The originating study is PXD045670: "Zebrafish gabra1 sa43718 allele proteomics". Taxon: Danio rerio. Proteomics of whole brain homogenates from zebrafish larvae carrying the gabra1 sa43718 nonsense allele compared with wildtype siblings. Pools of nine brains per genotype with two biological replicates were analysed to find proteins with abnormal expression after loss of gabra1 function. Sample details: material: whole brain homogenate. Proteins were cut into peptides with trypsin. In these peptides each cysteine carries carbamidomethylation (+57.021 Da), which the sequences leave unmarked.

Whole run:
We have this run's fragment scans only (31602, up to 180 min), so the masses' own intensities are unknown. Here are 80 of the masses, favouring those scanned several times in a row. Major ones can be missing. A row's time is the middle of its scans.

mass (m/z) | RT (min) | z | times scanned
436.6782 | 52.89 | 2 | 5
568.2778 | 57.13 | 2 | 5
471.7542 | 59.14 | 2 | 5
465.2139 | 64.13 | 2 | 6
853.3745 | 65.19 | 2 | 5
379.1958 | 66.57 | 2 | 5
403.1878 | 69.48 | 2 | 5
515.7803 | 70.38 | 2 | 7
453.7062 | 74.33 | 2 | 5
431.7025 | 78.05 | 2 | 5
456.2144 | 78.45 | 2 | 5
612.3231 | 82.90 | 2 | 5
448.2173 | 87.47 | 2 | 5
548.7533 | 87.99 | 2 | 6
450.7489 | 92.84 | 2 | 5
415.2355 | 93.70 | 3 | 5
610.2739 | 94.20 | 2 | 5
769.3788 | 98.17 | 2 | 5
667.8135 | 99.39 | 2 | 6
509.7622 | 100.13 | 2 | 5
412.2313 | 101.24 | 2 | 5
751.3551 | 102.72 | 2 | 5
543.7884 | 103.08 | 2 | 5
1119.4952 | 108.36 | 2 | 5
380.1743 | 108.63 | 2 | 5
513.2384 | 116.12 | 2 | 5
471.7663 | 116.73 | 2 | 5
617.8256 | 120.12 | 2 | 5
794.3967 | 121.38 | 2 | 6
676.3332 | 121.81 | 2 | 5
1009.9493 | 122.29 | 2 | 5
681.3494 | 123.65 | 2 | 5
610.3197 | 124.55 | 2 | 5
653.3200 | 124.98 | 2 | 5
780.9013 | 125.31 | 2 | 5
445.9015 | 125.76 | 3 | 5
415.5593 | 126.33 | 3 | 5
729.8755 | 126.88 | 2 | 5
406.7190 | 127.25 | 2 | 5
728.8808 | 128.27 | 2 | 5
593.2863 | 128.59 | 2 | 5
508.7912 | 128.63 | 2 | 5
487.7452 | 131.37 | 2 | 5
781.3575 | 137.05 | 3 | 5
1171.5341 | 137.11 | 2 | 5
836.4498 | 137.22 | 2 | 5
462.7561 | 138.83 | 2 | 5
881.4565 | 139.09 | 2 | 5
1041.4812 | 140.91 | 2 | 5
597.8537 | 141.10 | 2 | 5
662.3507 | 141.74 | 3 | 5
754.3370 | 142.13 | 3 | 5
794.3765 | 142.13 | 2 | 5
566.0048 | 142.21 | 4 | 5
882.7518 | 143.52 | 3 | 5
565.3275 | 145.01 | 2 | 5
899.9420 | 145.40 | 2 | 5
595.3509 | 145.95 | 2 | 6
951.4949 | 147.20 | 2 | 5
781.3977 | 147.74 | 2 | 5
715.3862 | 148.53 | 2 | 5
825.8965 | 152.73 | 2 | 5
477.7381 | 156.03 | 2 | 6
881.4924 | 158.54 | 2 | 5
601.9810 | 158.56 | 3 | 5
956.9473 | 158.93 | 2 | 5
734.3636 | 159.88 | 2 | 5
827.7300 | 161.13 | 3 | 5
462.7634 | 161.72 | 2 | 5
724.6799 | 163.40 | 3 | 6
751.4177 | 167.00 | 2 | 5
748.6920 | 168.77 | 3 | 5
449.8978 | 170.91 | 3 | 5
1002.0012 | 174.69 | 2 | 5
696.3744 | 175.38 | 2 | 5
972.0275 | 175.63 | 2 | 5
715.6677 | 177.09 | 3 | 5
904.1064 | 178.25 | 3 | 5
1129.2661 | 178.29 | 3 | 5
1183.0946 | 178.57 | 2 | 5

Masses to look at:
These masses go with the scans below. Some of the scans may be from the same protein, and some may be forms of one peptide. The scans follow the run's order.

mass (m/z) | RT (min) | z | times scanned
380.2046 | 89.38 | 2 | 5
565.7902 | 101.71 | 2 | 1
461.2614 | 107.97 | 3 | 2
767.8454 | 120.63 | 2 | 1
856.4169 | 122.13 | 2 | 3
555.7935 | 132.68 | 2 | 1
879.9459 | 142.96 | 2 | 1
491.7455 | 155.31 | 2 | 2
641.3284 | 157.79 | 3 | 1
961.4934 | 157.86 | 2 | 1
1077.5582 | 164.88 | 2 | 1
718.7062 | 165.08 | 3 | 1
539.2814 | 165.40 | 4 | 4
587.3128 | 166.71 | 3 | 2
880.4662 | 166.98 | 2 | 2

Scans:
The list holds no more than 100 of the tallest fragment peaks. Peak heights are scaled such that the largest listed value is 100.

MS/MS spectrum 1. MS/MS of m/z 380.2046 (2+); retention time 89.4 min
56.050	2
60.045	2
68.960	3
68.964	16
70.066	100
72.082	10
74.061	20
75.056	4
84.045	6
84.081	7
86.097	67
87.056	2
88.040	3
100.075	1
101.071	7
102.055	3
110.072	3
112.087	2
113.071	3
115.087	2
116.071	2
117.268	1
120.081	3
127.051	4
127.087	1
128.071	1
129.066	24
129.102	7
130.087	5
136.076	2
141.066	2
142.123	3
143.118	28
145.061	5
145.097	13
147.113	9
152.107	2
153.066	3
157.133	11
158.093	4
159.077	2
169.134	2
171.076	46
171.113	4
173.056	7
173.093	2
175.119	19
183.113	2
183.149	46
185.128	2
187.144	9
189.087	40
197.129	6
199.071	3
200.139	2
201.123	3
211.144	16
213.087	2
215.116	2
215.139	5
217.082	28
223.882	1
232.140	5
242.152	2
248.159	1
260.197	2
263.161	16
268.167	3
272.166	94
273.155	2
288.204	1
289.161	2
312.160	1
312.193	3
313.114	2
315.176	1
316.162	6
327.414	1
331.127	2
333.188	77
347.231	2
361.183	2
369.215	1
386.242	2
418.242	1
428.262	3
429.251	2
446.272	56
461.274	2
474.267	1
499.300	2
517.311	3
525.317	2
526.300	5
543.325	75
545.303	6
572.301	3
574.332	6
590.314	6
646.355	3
Possible sequences:
  TDPLTGR (confident, 99%)
Identified fragments:
* 70.066 = P immonium
* 272.166 = y5²⁺
* 333.188 = y3
* 543.325 = y5
* 86.097 = L/I immonium
* 446.272 = y4
* 183.149 = PL-CO internal
* 189.087 = a2
* 217.082 = b2
* 74.061 = a1
* 175.119 = y1
* 263.161 = y5-H2O²⁺
* 211.144 = PL internal
* 187.144 = LT-CO internal
* 316.162 = y3-NH3
* 197.129 = LT-H2O internal
* 232.140 = y2
* 215.139 = LT internal
* 526.300 = y5-NH3
* 158.093 = y1-NH3
* 88.040 = D immonium
* 428.262 = y4-H2O
* 312.193 = PLT internal
* 199.071 = b2-H2O
* 215.116 = y2-NH3
* 429.251 = y4-NH3
* 213.087 = DP internal
* 159.077 = TG internal
* 141.066 = TG-H2O internal
* 112.087 = R-NH3 immonium
* 525.317 = y5-H2O
* 315.176 = y3-H2O
* 369.215 = PLTG internal

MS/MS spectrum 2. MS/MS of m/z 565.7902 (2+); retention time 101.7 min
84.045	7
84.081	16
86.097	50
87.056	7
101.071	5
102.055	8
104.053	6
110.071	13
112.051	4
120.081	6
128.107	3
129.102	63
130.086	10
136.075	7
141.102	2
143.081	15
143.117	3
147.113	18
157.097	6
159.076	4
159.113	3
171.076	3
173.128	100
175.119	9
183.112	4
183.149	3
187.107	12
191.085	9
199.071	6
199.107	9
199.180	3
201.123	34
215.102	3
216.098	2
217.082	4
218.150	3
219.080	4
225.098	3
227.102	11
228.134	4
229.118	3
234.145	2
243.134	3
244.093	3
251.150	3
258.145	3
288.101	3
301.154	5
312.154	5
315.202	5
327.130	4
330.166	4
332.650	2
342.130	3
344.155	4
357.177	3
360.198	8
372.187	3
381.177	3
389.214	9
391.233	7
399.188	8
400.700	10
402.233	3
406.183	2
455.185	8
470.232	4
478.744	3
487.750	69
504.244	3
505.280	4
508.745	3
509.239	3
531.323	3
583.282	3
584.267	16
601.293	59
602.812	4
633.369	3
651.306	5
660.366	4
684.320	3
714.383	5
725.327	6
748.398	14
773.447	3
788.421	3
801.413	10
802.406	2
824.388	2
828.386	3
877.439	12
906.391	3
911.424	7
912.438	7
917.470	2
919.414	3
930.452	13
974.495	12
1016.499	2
Possible sequences:
  SIESLPDNQK (confident, 99%)
Identified fragments:
* 173.128 = a2
* 129.102 = y1-H2O
* 601.293 = y5
* 86.097 = L/I immonium
* 201.123 = b2
* 147.113 = y1
* 584.267 = y5-NH3
* 84.081 = K-NH3 immonium
* 930.452 = y8
* 130.086 = y1-NH3
* 801.413 = y7
* 389.214 = y3
* 399.188 = b4-H2O
* 455.185 = PDNQ internal
* 102.055 = E immonium
* 912.438 = y8-H2O
* 87.056 = N immonium
* 84.045 = E-H2O immonium
* 199.071 = ES-H2O internal
* 301.154 = y5²⁺
* 714.383 = y6
* 101.071 = Q immonium
* 312.154 = b3-H2O
* 330.166 = b3
* 327.130 = PDN internal
* 217.082 = ES internal
* 183.112 = b2-H2O
* 243.134 = IE internal
* 258.145 = y2-NH3
* 583.282 = y5-H2O
* 504.244 = y4
* 372.187 = y3-NH3

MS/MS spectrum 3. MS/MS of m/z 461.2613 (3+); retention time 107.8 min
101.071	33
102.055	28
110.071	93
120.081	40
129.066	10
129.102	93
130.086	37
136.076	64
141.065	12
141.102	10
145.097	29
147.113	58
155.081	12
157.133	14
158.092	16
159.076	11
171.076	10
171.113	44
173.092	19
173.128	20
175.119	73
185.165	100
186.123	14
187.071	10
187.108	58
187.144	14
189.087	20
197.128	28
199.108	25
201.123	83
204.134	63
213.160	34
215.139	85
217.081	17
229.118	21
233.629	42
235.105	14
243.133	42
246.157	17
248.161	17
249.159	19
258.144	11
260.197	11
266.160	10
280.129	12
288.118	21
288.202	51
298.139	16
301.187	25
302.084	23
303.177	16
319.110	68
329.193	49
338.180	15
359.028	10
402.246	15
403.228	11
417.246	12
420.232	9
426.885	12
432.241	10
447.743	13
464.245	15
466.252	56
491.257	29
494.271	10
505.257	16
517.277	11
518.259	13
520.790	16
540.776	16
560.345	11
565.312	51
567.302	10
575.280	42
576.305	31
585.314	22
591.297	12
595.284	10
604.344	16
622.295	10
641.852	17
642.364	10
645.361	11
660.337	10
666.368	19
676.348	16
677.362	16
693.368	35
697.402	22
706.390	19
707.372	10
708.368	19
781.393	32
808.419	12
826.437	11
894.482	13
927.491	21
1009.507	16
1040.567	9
Possible sequences:
  VLELTEHKLDGK (confident, 99%)
Identified fragments:
* 185.165 = a2
* 110.071 = H immonium
* 129.102 = y1-H2O
* 204.134 = y2
* 147.113 = y1
* 187.108 = y2-NH3
* 130.086 = y1-NH3
* 213.160 = b2
* 576.305 = y10-H2O²⁺
* 102.055 = E immonium
* 697.402 = y6
* 585.314 = y10²⁺
* 927.491 = y8
* 641.852 = y11²⁺
* 520.790 = y9²⁺
* 464.245 = y8²⁺
* 186.123 = y2-H2O
* 808.419 = y7-H2O
* 560.345 = y5
* 826.437 = y7
* 494.271 = HKLD internal
* 432.241 = y4
* 1040.567 = y9
Looks chimeric with: TPTADLDTVHGPR [z=3] - y1 175.119, b2 199.108, y3 329.193, y4 466.252, y6 666.368, y7 781.393, y8 894.482, y9 1009.507

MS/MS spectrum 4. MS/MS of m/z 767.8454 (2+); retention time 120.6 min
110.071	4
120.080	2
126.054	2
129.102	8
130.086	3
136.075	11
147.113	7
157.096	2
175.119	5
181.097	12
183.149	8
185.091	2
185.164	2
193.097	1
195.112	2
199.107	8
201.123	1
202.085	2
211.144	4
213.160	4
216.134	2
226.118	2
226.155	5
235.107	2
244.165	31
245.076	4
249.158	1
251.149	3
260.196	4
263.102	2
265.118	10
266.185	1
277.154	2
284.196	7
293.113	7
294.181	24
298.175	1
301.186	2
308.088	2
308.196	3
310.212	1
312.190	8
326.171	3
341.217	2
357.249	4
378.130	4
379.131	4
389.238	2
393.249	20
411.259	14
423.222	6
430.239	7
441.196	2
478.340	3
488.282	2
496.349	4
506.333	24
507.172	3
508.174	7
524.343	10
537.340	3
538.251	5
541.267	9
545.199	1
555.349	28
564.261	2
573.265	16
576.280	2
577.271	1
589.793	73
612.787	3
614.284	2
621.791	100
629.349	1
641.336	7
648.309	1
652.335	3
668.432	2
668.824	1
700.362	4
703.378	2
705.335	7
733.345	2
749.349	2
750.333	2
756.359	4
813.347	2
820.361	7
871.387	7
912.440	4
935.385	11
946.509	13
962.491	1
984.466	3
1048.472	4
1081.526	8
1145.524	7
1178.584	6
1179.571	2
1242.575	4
Possible sequences:
  YEPPIDDGAM(+15.99)PSAR (confident, 99%)
Identified fragments:
* 621.791 = y12²⁺
* 589.793 = y12-CH4SO²⁺
* 573.265 = y11²⁺
* 935.385 = y9
* 136.075 = Y immonium
* 265.118 = a2
* 541.267 = y11-CH4SO²⁺
* 1081.526 = y11-CH4SO
* 1145.524 = y11
* 641.336 = y7-CH4SO
* 871.387 = y9-CH4SO
* 430.239 = y4
* 293.113 = b2
* 705.335 = y7
* 820.361 = y8
* 423.222 = PPID internal
* 1178.584 = y12-CH4SO
* 175.119 = y1
* 538.251 = PPIDD internal
* 1242.575 = y12
* 1048.472 = y10
* 756.359 = y8-CH4SO
* 984.466 = y10-CH4SO
* 308.196 = PPI internal
* 612.787 = y12-H2O²⁺
* 326.171 = PID internal
* 441.196 = PIDD internal
* 564.261 = y11-H2O²⁺
* 648.309 = y6
* 577.271 = y5

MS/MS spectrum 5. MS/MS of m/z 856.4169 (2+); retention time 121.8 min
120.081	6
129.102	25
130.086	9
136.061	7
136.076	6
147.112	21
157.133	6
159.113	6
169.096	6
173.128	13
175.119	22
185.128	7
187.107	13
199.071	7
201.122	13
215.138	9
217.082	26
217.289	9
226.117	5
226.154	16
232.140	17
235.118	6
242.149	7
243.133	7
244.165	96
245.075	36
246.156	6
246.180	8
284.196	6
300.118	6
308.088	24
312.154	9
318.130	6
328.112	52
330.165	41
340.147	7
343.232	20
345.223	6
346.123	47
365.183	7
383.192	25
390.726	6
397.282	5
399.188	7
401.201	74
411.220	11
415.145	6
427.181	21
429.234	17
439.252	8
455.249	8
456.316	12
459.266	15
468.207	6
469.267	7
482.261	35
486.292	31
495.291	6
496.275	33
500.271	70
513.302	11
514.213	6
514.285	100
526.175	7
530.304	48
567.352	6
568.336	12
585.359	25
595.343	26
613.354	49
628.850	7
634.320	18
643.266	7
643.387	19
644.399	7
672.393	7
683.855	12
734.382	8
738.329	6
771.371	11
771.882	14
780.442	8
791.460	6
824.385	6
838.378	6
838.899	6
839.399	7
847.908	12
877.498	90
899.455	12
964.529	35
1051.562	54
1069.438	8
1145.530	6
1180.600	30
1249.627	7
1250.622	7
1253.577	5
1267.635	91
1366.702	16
Possible sequences:
  DETVSESSPHIANIGR (confident, 99%)
Identified fragments:
* 1267.635 = y12
* 877.498 = y8
* 1051.562 = y10
* 328.112 = b3-H2O
* 530.304 = y5
* 346.123 = b3
* 330.165 = ETV internal
* 245.075 = b2
* 964.529 = y9
* 1180.600 = y11
* 217.082 = a2
* 175.119 = y1
* 427.181 = b4-H2O
* 643.387 = y6
* 634.320 = y12²⁺
* 232.140 = y2
* 1366.702 = y13
* 459.266 = y4
* 683.855 = y13²⁺
* 847.908 = p-NH3²⁺
* 312.154 = ETV-H2O internal
* 439.252 = y8²⁺
* 1069.438 = b10
* 780.442 = y7
* 734.382 = y14²⁺
* 1250.622 = y12-H2O iso1
* 1249.627 = y12-H2O
* 345.223 = y3
* 514.213 = b5-H2O
* 318.130 = a3

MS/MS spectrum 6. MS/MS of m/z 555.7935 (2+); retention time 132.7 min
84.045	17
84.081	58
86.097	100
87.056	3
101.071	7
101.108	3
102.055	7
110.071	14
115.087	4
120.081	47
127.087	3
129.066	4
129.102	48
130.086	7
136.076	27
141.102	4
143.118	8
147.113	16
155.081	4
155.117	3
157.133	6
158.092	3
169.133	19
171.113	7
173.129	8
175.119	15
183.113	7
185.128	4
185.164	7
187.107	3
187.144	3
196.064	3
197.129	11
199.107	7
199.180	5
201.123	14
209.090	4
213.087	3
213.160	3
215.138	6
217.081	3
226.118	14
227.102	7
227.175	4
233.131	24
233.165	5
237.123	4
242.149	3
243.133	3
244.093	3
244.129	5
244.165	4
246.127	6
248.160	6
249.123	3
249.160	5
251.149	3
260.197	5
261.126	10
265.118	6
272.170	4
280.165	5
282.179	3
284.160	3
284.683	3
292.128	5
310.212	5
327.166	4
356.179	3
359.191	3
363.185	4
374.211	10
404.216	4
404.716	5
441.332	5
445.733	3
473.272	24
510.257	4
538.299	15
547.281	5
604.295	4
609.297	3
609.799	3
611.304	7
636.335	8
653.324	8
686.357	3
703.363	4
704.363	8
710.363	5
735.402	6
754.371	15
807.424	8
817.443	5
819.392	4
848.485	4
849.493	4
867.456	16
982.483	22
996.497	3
Possible sequences:
  KDLTDYLSR (confident, 99%)
Identified fragments:
* 86.097 = L/I immonium
* 84.081 = K-NH3 immonium
* 136.076 = Y immonium
* 982.483 = y8
* 867.456 = y7
* 175.119 = y1
* 754.371 = y6
* 538.299 = y4
* 226.118 = b2-H2O
* 653.324 = y5
* 227.102 = b2-NH3
* 244.129 = b2
* 547.281 = p-NH3²⁺
* 327.166 = y5²⁺
* 101.108 = a1
* 158.092 = y1-NH3

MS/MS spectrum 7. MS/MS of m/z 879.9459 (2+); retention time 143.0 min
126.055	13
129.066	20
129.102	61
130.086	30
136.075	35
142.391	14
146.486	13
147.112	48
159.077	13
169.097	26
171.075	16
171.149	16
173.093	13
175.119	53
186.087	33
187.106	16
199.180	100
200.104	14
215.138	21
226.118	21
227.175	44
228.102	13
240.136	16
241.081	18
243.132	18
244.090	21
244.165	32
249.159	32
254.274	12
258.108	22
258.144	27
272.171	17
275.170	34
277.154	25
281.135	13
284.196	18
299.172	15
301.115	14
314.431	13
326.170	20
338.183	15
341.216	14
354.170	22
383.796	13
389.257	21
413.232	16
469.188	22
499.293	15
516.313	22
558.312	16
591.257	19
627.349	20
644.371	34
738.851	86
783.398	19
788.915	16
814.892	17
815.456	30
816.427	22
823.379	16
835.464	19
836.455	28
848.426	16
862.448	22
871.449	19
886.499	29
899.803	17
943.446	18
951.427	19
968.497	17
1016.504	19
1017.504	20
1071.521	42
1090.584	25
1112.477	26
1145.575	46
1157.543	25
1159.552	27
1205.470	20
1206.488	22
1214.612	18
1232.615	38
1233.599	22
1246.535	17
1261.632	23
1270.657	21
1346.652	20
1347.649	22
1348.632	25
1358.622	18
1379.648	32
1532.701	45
Possible sequences:
  ILGENSGSDEIQQLQK (confident, 99%)
Identified fragments:
* 199.180 = a2
* 129.102 = y1-H2O
* 147.112 = y1
* 1145.575 = y10
* 227.175 = b2
* 1071.521 = y9-NH3
* 1232.615 = y11
* 644.371 = y5
* 275.170 = y2
* 130.086 = y1-NH3
* 886.499 = y7
* 258.144 = y2-NH3
* 516.313 = y4
* 1347.649 = y12 iso1
* 627.349 = y5-NH3
* 1346.652 = y12
* 284.196 = b3
* 814.892 = y15-NH3²⁺
* 301.115 = GEN internal

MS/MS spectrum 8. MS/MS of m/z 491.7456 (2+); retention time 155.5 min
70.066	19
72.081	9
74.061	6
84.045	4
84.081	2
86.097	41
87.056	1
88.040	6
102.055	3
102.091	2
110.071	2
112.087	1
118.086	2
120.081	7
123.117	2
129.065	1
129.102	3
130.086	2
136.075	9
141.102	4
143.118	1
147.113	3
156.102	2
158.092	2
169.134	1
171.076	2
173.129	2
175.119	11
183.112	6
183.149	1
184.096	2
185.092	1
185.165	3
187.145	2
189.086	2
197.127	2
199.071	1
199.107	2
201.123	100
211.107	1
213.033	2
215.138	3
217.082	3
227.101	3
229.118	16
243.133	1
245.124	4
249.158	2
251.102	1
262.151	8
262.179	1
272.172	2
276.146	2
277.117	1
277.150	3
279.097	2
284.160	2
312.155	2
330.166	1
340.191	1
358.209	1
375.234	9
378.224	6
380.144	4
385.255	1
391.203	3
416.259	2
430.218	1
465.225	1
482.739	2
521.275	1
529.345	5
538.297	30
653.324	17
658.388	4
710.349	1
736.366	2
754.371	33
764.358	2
Relative to scan 6, the neutral mass is about 128.10 Da lighter. Shared peaks include scan 6's y1, y4, y5 and y6.
Possible sequences:
  DLTDYLSR (confident, 99%)
Identified fragments:
* 201.123 = a2
* 86.097 = L/I immonium
* 754.371 = y6
* 538.297 = y4
* 653.324 = y5
* 229.118 = b2
* 175.119 = y1
* 136.075 = Y immonium
* 375.234 = y3
* 262.151 = y2
* 74.061 = T immonium
* 88.040 = a1
* 245.124 = y2-NH3
* 380.144 = TDY internal
* 217.082 = TD internal
* 215.138 = LT internal
* 189.086 = TD-CO internal
* 482.739 = p-H2O²⁺
* 187.145 = LT-CO internal
* 736.366 = y6-H2O
* 279.097 = DY internal
* 197.127 = LT-H2O internal
* 312.155 = b3-H2O
* 158.092 = y1-NH3
* 330.166 = b3
* 358.209 = y3-NH3
* 112.087 = R-NH3 immonium
* 521.275 = y4-NH3
* 199.071 = TD-H2O internal
* 251.102 = DY-CO internal
* 211.107 = b2-H2O

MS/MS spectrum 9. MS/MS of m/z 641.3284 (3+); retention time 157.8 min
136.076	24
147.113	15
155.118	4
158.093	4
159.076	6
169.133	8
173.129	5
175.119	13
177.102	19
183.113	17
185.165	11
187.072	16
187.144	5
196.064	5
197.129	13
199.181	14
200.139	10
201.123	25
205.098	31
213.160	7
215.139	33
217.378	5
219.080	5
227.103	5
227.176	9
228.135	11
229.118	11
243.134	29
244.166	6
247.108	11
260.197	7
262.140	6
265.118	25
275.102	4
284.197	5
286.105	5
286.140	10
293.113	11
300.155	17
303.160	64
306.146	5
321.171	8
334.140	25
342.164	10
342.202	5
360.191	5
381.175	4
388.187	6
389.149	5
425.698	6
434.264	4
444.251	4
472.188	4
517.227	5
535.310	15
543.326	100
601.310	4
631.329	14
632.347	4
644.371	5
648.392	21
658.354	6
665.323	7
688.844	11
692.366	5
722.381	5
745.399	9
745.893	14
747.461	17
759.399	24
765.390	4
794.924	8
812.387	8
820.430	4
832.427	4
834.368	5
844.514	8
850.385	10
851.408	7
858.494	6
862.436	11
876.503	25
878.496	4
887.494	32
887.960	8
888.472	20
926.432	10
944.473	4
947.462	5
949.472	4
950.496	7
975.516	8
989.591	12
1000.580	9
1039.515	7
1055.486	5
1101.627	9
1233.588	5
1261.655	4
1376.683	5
Possible sequences:
  FGEVLDCTIKTDPLTGR (confident, 99%)
Identified fragments:
* 543.326 = y5
* 887.494 = y8
* 205.098 = b2
* 334.140 = b3
* 759.399 = y7
* 177.102 = a2
* 631.329 = y11²⁺
* 175.119 = y1
* 688.844 = y12²⁺
* 286.140 = GEV internal
* 1101.627 = y10
* 1000.580 = y9
* 794.924 = y14²⁺
* 887.960 = y16²⁺
* 658.354 = y6
* 1376.683 = y12
* 342.202 = EVL internal
* 389.149 = LDC internal
* 306.146 = a3
* 1261.655 = y11
* 158.093 = y1-NH3
* 444.251 = y8²⁺

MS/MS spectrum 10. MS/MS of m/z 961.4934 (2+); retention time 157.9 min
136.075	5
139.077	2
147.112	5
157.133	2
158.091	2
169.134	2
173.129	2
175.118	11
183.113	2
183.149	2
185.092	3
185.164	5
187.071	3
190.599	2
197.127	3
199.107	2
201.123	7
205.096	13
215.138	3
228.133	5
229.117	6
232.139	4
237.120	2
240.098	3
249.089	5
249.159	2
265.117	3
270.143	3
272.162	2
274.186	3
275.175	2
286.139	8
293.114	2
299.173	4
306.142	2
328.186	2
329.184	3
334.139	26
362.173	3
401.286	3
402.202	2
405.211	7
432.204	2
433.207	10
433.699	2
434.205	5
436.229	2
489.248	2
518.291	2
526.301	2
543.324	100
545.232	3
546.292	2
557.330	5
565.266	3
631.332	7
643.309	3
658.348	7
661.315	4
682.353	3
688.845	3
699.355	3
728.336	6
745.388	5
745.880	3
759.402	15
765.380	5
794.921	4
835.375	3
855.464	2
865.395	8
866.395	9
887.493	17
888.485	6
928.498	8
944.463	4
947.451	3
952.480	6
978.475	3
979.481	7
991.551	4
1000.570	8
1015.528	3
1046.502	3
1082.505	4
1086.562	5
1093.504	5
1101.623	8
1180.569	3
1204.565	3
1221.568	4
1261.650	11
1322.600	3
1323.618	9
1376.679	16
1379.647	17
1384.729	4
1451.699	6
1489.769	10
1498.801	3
Same neutral mass as scan 9, in a different charge state and at about the same time. Shared peaks include scan 9's y8, y9, y10, y11, y11²⁺, y12, y12²⁺ and y14²⁺.
Possible sequences:
  FGEVLDCTIKTDPLTGR (confident, 99%)
Identified fragments:
* 543.324 = y5
* 334.139 = b3
* 887.493 = y8
* 1379.647 = b12
* 1376.679 = y12
* 759.402 = y7
* 205.096 = b2
* 1261.650 = y11
* 175.118 = y1
* 433.207 = b4
* 1489.769 = y13
* 1000.570 = y9
* 1101.623 = y10
* 286.139 = GEV internal
* 201.123 = EV-CO internal
* 405.211 = a4
* 658.348 = y6
* 631.332 = y11²⁺
* 952.480 = p-H2O²⁺
* 229.117 = EV internal
* 745.388 = y13²⁺
* 794.921 = y14²⁺
* 661.315 = b6
* 232.139 = y2
* 643.309 = b6-H2O
* 187.071 = GE internal
* 197.127 = TI-H2O internal
* 215.138 = TI internal
* 688.845 = y12²⁺
* 546.292 = b5
* 526.301 = y5-NH3
* 272.162 = LTG internal
* 306.142 = a3
* 158.091 = y1-NH3
* 328.186 = VLD internal

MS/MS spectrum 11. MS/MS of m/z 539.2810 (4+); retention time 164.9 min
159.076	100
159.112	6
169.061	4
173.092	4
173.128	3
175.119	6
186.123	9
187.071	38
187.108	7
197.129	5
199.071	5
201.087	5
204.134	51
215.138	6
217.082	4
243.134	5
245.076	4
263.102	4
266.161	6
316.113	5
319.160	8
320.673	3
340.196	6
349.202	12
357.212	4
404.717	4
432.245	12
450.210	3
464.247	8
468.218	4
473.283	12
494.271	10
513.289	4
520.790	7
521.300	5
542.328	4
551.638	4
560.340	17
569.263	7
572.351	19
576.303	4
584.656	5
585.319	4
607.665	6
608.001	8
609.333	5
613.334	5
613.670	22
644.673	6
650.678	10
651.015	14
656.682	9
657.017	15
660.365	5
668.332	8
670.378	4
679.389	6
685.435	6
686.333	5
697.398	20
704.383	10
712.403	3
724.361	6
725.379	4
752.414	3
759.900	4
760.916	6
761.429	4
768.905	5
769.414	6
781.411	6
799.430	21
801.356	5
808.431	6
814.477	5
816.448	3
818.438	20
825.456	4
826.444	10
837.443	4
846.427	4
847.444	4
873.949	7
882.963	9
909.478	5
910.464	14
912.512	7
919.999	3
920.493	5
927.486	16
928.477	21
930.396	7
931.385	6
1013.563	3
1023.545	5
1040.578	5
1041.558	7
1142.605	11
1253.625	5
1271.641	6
Relative to scan 3, this peptide measures about 772.33 Da heavier. Shared peaks include scan 3's y4, y5, y6, y7, y8, y8²⁺, y9 and y9²⁺.
Possible sequences:
  DAESVDRVLELTEHKLDGK (confident, 99%)
Identified fragments:
* 159.076 = a2
* 204.134 = y2
* 187.071 = b2
* 613.670 = y16³⁺
* 818.438 = y14-NH3²⁺
* 697.398 = y6
* 560.340 = y5
* 927.486 = y8
* 657.017 = y17³⁺ iso1
* 910.464 = y8-NH3
* 432.245 = y4
* 349.202 = y6²⁺
* 494.271 = HKLD internal
* 826.444 = y7
* 186.123 = y2-H2O
* 656.682 = y17³⁺
* 464.247 = y8²⁺
* 319.160 = y3
* 520.790 = y9²⁺
* 187.108 = y2-NH3
* 266.161 = HK internal
* 215.138 = LT internal
* 760.916 = y13-NH3²⁺
* 340.196 = y6-H2O²⁺
* 679.389 = y6-H2O
* 808.431 = y7-H2O
* 920.493 = y16²⁺ iso1
* 316.113 = b3
* 909.478 = y8-H2O
* 199.071 = ES-H2O internal
* 243.134 = LE internal
* 584.656 = y15³⁺
* 197.129 = LT-H2O internal
* 201.087 = AE internal
* 1040.578 = y9
* 1023.545 = y9-NH3
* 551.638 = y14³⁺
* 404.717 = y7-H2O²⁺
* 542.328 = y5-H2O
* 576.303 = y10-H2O²⁺
* 513.289 = y13³⁺
* 357.212 = KLD internal
* 169.061 = b2-H2O
* 173.092 = AE-CO internal
* 217.082 = ES internal
* 919.999 = y16²⁺
Looks chimeric with: HSGSVAFDEIVNIAR [z=3] - y1 175.119, b5 468.218, y4 473.283, y5 572.351, y6 685.435, b8 801.356, y7 814.477, b9 930.396

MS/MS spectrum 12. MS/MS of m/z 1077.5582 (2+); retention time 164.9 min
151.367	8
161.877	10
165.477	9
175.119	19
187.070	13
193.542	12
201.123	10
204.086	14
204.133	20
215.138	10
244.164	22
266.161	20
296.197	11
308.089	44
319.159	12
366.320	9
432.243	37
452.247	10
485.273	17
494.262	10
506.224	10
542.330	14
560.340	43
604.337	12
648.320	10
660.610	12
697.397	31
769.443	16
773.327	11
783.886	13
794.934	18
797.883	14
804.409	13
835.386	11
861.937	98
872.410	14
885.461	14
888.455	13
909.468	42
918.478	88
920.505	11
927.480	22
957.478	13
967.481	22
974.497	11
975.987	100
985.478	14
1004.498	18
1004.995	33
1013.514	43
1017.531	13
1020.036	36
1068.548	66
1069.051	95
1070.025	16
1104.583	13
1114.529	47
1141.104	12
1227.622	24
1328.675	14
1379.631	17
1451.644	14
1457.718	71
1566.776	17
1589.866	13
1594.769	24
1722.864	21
The same neutral mass as scan 11, in a different charge state and at about the same time. The peaks in common include scan 11's b2, y2, y3, y4, y5, y6 and y8.
Possible sequences:
  DAESVDRVLELTEHKLDGK (confident, 99%)
Identified fragments:
* 975.987 = b17²⁺
* 861.937 = b15²⁺
* 1069.051 = p-NH3²⁺
* 918.478 = b16²⁺
* 1457.718 = b13
* 1068.548 = p-H2O²⁺
* 1114.529 = b10
* 560.340 = y5
* 909.468 = y8-H2O
* 432.243 = y4
* 1020.036 = y18²⁺
* 1004.995 = b18²⁺ iso1
* 697.397 = y6
* 1594.769 = b14
* 1227.622 = b11
* 927.480 = y8
* 967.481 = b9-H2O
* 1722.864 = b15
* 266.161 = HK internal
* 204.133 = y2
* 1004.498 = b18²⁺
* 1566.776 = a14
* 769.443 = y13²⁺
* 985.478 = b9
* 797.883 = b14²⁺
* 542.330 = y5-H2O
* 872.410 = b8
* 1328.675 = b12
* 187.070 = b2
* 319.159 = y3
* 773.327 = b7
* 215.138 = LT internal

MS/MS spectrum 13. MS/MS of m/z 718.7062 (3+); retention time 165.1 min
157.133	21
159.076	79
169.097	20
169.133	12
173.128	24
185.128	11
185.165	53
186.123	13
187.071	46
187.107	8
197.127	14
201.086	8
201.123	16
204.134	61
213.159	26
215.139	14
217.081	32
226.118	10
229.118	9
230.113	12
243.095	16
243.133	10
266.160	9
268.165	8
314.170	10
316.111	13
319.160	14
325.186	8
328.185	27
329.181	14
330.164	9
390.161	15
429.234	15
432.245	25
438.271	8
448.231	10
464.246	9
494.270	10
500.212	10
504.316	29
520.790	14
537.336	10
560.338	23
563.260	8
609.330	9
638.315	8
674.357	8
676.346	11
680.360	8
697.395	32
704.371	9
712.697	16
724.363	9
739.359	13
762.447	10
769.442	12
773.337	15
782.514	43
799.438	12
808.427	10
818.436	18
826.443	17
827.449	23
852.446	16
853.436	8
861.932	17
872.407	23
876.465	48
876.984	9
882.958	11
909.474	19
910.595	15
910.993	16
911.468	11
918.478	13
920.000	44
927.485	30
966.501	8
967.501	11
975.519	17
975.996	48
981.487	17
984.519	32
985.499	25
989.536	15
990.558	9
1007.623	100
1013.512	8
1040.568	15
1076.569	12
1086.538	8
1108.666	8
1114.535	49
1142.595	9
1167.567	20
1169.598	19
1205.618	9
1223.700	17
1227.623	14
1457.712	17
Same neutral mass as scan 11, in a different charge state and at about the same time. Recurring here: that scan's y5, y6, y7, y8, y8²⁺, y9, y9²⁺ and y16²⁺.
Possible sequences:
  DAESVDRVLELTEHKLDGK (confident, 99%)
Identified fragments:
* 159.076 = a2
* 204.134 = y2
* 185.165 = VL-CO internal
* 1114.535 = b10
* 975.996 = b17²⁺
* 187.071 = b2
* 920.000 = y16²⁺
* 697.395 = y6
* 984.519 = y17²⁺
* 217.081 = ES internal
* 927.485 = y8
* 213.159 = VL internal
* 432.245 = y4
* 985.499 = b9
* 560.338 = y5
* 872.407 = b8
* 909.474 = y8-H2O
* 1169.598 = y10
* 818.436 = y14-NH3²⁺
* 826.443 = y7
* 975.519 = y17-H2O²⁺
* 861.932 = b15²⁺
* 1457.712 = b13
* 910.993 = y16-H2O²⁺
* 201.123 = LD-CO internal
* 712.697 = p-H2O³⁺
* 1040.568 = y9
* 773.337 = b7
* 1227.623 = b11
* 319.160 = y3
* 520.790 = y9²⁺
* 197.127 = LT-H2O internal
* 215.139 = LT internal
* 918.478 = b16²⁺
* 316.111 = b3
* 186.123 = y2-H2O
* 769.442 = y13²⁺
* 808.427 = y7-H2O
* 494.270 = HKLD internal
* 243.133 = LE internal
* 464.246 = y8²⁺
* 229.118 = LD internal
* 266.160 = HK internal
* 1086.538 = a10
* 680.360 = y18³⁺
* 201.086 = AE internal
* 187.107 = y2-NH3

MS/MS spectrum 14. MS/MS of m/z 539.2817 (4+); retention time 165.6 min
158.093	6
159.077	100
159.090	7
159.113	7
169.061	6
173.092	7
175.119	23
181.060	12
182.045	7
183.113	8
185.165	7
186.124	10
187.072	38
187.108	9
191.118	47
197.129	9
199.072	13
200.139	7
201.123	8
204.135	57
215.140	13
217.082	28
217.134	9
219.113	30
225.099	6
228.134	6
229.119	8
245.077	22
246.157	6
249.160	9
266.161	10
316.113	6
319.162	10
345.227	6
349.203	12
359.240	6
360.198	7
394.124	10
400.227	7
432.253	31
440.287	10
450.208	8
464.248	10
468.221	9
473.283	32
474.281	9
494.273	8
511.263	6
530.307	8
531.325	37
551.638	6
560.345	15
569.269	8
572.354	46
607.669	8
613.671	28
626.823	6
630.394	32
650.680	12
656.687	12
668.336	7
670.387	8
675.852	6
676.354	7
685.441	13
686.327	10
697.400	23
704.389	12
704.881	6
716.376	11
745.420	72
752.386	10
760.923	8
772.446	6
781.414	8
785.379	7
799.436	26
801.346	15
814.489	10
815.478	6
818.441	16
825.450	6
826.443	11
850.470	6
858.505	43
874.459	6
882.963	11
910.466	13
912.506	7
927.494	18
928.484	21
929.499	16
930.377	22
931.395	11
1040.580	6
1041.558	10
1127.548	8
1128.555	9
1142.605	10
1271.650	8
Same neutral mass as scan 13, at another charge and at about the same time. The peaks in common include that scan's y2, y3, y5, y6, y7, y8, y8²⁺ and y9.
Possible sequences:
  DAESVDRVLELTEHKLDGK (confident, 99%)
Identified fragments:
* 159.077 = a2
* 204.135 = y2
* 187.072 = b2
* 613.671 = y16³⁺
* 697.400 = y6
* 927.494 = y8
* 818.441 = y14-NH3²⁺
* 560.345 = y5
* 910.466 = y8-NH3
* 349.203 = y6²⁺
* 656.687 = y17³⁺
* 826.443 = y7
* 186.124 = y2-H2O
* 464.248 = y8²⁺
* 319.162 = y3
* 187.108 = y2-NH3
* 760.923 = y13-NH3²⁺
* 494.273 = HKLD internal
* 169.061 = b2-H2O
* 316.113 = b3
* 1040.580 = y9
* 551.638 = y14³⁺

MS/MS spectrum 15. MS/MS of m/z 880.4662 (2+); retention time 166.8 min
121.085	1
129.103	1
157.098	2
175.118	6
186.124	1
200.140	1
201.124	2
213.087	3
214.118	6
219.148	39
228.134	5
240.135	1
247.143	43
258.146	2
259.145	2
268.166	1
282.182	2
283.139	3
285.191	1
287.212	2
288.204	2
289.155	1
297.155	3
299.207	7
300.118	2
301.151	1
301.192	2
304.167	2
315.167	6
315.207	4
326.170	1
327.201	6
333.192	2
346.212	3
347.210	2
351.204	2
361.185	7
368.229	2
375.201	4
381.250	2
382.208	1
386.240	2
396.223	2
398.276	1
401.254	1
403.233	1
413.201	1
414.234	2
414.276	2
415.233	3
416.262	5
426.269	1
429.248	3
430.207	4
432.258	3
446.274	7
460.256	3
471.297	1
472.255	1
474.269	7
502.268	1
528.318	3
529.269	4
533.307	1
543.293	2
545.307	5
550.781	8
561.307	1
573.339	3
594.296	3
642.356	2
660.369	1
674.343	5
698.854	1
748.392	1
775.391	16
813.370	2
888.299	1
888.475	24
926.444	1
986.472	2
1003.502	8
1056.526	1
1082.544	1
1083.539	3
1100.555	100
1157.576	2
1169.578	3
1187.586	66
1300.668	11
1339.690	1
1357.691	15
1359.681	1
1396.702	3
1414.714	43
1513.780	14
Possible sequences:
  VFVGGLSPDITEEQLR (confident, 99%)
Identified fragments:
* 1100.555 = y9
* 1187.586 = y10
* 1414.714 = y13
* 247.143 = b2
* 219.148 = a2
* 888.475 = y7
* 775.391 = y6
* 1357.691 = y12
* 1513.780 = y14
* 1300.668 = y11
* 550.781 = y9²⁺
* 1003.502 = y8
* 361.185 = FVGG internal
* 214.118 = VGG internal
* 327.201 = VGGL internal
* 315.167 = GGLS internal
* 175.118 = y1
* 545.307 = y4
* 674.343 = y5
* 228.134 = GGL internal
* 416.262 = y3
* 594.296 = y10²⁺
* 432.258 = a5
* 573.339 = b6
* 1169.578 = y10-H2O
* 346.212 = b3
* 460.256 = b5
* 213.087 = PD internal
* 1396.702 = y13-H2O
* 300.118 = SPD internal
* 157.098 = VG internal
* 288.204 = y2
* 642.356 = b7-H2O
* 201.124 = LS internal
* 258.146 = GLS internal
* 304.167 = FVG internal
* 986.472 = y8-NH3
* 403.233 = b4
* 748.392 = y14-H2O²⁺
* 1082.544 = y9-H2O
* 660.369 = b7
* 698.854 = y13-H2O²⁺
* 326.170 = PDI internal
* 240.135 = GLS-H2O internal
* 413.201 = LSPD internal
* 1339.690 = y12-H2O
* 129.103 = VG-CO internal

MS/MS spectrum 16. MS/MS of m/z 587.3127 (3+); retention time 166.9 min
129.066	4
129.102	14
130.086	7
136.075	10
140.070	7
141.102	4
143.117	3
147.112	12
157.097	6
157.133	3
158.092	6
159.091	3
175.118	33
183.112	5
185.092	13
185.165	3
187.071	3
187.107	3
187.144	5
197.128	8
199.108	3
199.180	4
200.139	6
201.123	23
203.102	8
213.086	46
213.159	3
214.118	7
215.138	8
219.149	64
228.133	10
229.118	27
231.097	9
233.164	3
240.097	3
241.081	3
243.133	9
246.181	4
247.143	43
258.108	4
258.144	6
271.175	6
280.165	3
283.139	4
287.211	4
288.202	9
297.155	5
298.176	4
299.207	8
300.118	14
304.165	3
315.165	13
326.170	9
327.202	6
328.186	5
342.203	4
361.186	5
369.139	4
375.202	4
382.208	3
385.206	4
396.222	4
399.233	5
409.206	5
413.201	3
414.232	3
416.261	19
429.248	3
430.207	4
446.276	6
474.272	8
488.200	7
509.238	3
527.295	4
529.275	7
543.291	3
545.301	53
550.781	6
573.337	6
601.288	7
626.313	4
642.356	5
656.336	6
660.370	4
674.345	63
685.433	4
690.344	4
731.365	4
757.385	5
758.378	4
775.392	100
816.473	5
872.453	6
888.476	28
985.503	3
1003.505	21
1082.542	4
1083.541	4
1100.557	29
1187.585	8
Same neutral mass as scan 15, at another charge and at about the same time. Recurring here: that scan's y4, y5, y6, y7, y8, y9, y9²⁺ and y10.
Possible sequences:
  VFVGGLSPDITEEQLR (confident, 99%)
Identified fragments:
* 775.392 = y6
* 219.149 = a2
* 674.345 = y5
* 545.301 = y4
* 213.086 = PD internal
* 247.143 = b2
* 175.118 = y1
* 1100.557 = y9
* 888.476 = y7
* 229.118 = DI internal
* 201.123 = LS internal
* 1003.505 = y8
* 416.261 = y3
* 129.102 = VG-CO internal
* 300.118 = SPD internal
* 185.092 = SP internal
* 315.165 = GGLS internal
* 228.133 = GGL internal
* 326.170 = PDI internal
* 231.097 = TE internal
* 288.202 = y2
* 203.102 = TE-CO internal
* 197.128 = IT-H2O internal
* 215.138 = IT internal
* 1187.585 = y10
* 488.200 = TEEQ internal
* 214.118 = VGG internal
* 157.097 = VG internal
* 872.453 = b9
* 550.781 = y9²⁺
* 158.092 = y1-NH3
* 327.202 = VGGL internal
* 656.336 = y5-H2O
* 573.337 = b6
* 258.144 = GLS internal
* 271.175 = y2-NH3
* 361.186 = FVGG internal
* 183.112 = LS-H2O internal
* 399.233 = y3-NH3
* 642.356 = b7-H2O
* 187.144 = IT-CO internal
* 1083.541 = y9-H2O iso1
* 660.370 = b7
* 527.295 = y4-H2O
* 298.176 = LSP internal
* 1082.542 = y9-H2O
* 258.108 = EQ internal
* 240.097 = EQ-H2O internal
* 280.165 = LSP-H2O internal
* 304.165 = FVG internal
* 413.201 = LSPD internal

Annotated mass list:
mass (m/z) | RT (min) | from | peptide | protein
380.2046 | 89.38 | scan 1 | TDPLTGR | hnrnpdl
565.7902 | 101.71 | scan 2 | SIESLPDNQK | capzb
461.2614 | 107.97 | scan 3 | VLELTEHKLDGK | hnrnpdl
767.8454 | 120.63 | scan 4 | YEPPIDDGAM(+15.99)PSAR | capzb
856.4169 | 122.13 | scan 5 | DETVSESSPHIANIGR | capzb
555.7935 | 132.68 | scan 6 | KDLTDYLSR | hnrnpdl
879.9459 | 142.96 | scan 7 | ILGENSGSDEIQQLQK | nipblb
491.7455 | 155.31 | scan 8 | DLTDYLSR | hnrnpdl
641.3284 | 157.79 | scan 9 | FGEVLDCTIKTDPLTGR | hnrnpdl
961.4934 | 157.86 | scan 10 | FGEVLDCTIKTDPLTGR | hnrnpdl
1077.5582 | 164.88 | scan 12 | DAESVDRVLELTEHKLDGK | hnrnpdl
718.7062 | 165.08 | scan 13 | DAESVDRVLELTEHKLDGK | hnrnpdl
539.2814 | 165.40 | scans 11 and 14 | DAESVDRVLELTEHKLDGK | hnrnpdl
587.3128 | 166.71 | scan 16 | VFVGGLSPDITEEQLR | hnrnpdl
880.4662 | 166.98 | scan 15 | VFVGGLSPDITEEQLR | hnrnpdl

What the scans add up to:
- Scans 1, 3, 6, 8, 9, 10, 11, 12, 13, 14, 15 and 16: 7 peptides of Heterogeneous nuclear ribonucleoprotein D-like isoform X1 (hnrnpdl, A0AC58GJC7). These scans cover residues 44-69, 80-98 and 117-132 of its 296 residues.
- Scans 2, 4 and 5: 3 peptides of F-actin-capping protein subunit beta (capzb, A0A8M3AUB3). These scans cover residues 79-92, 200-215 and 245-254 of its 274 residues.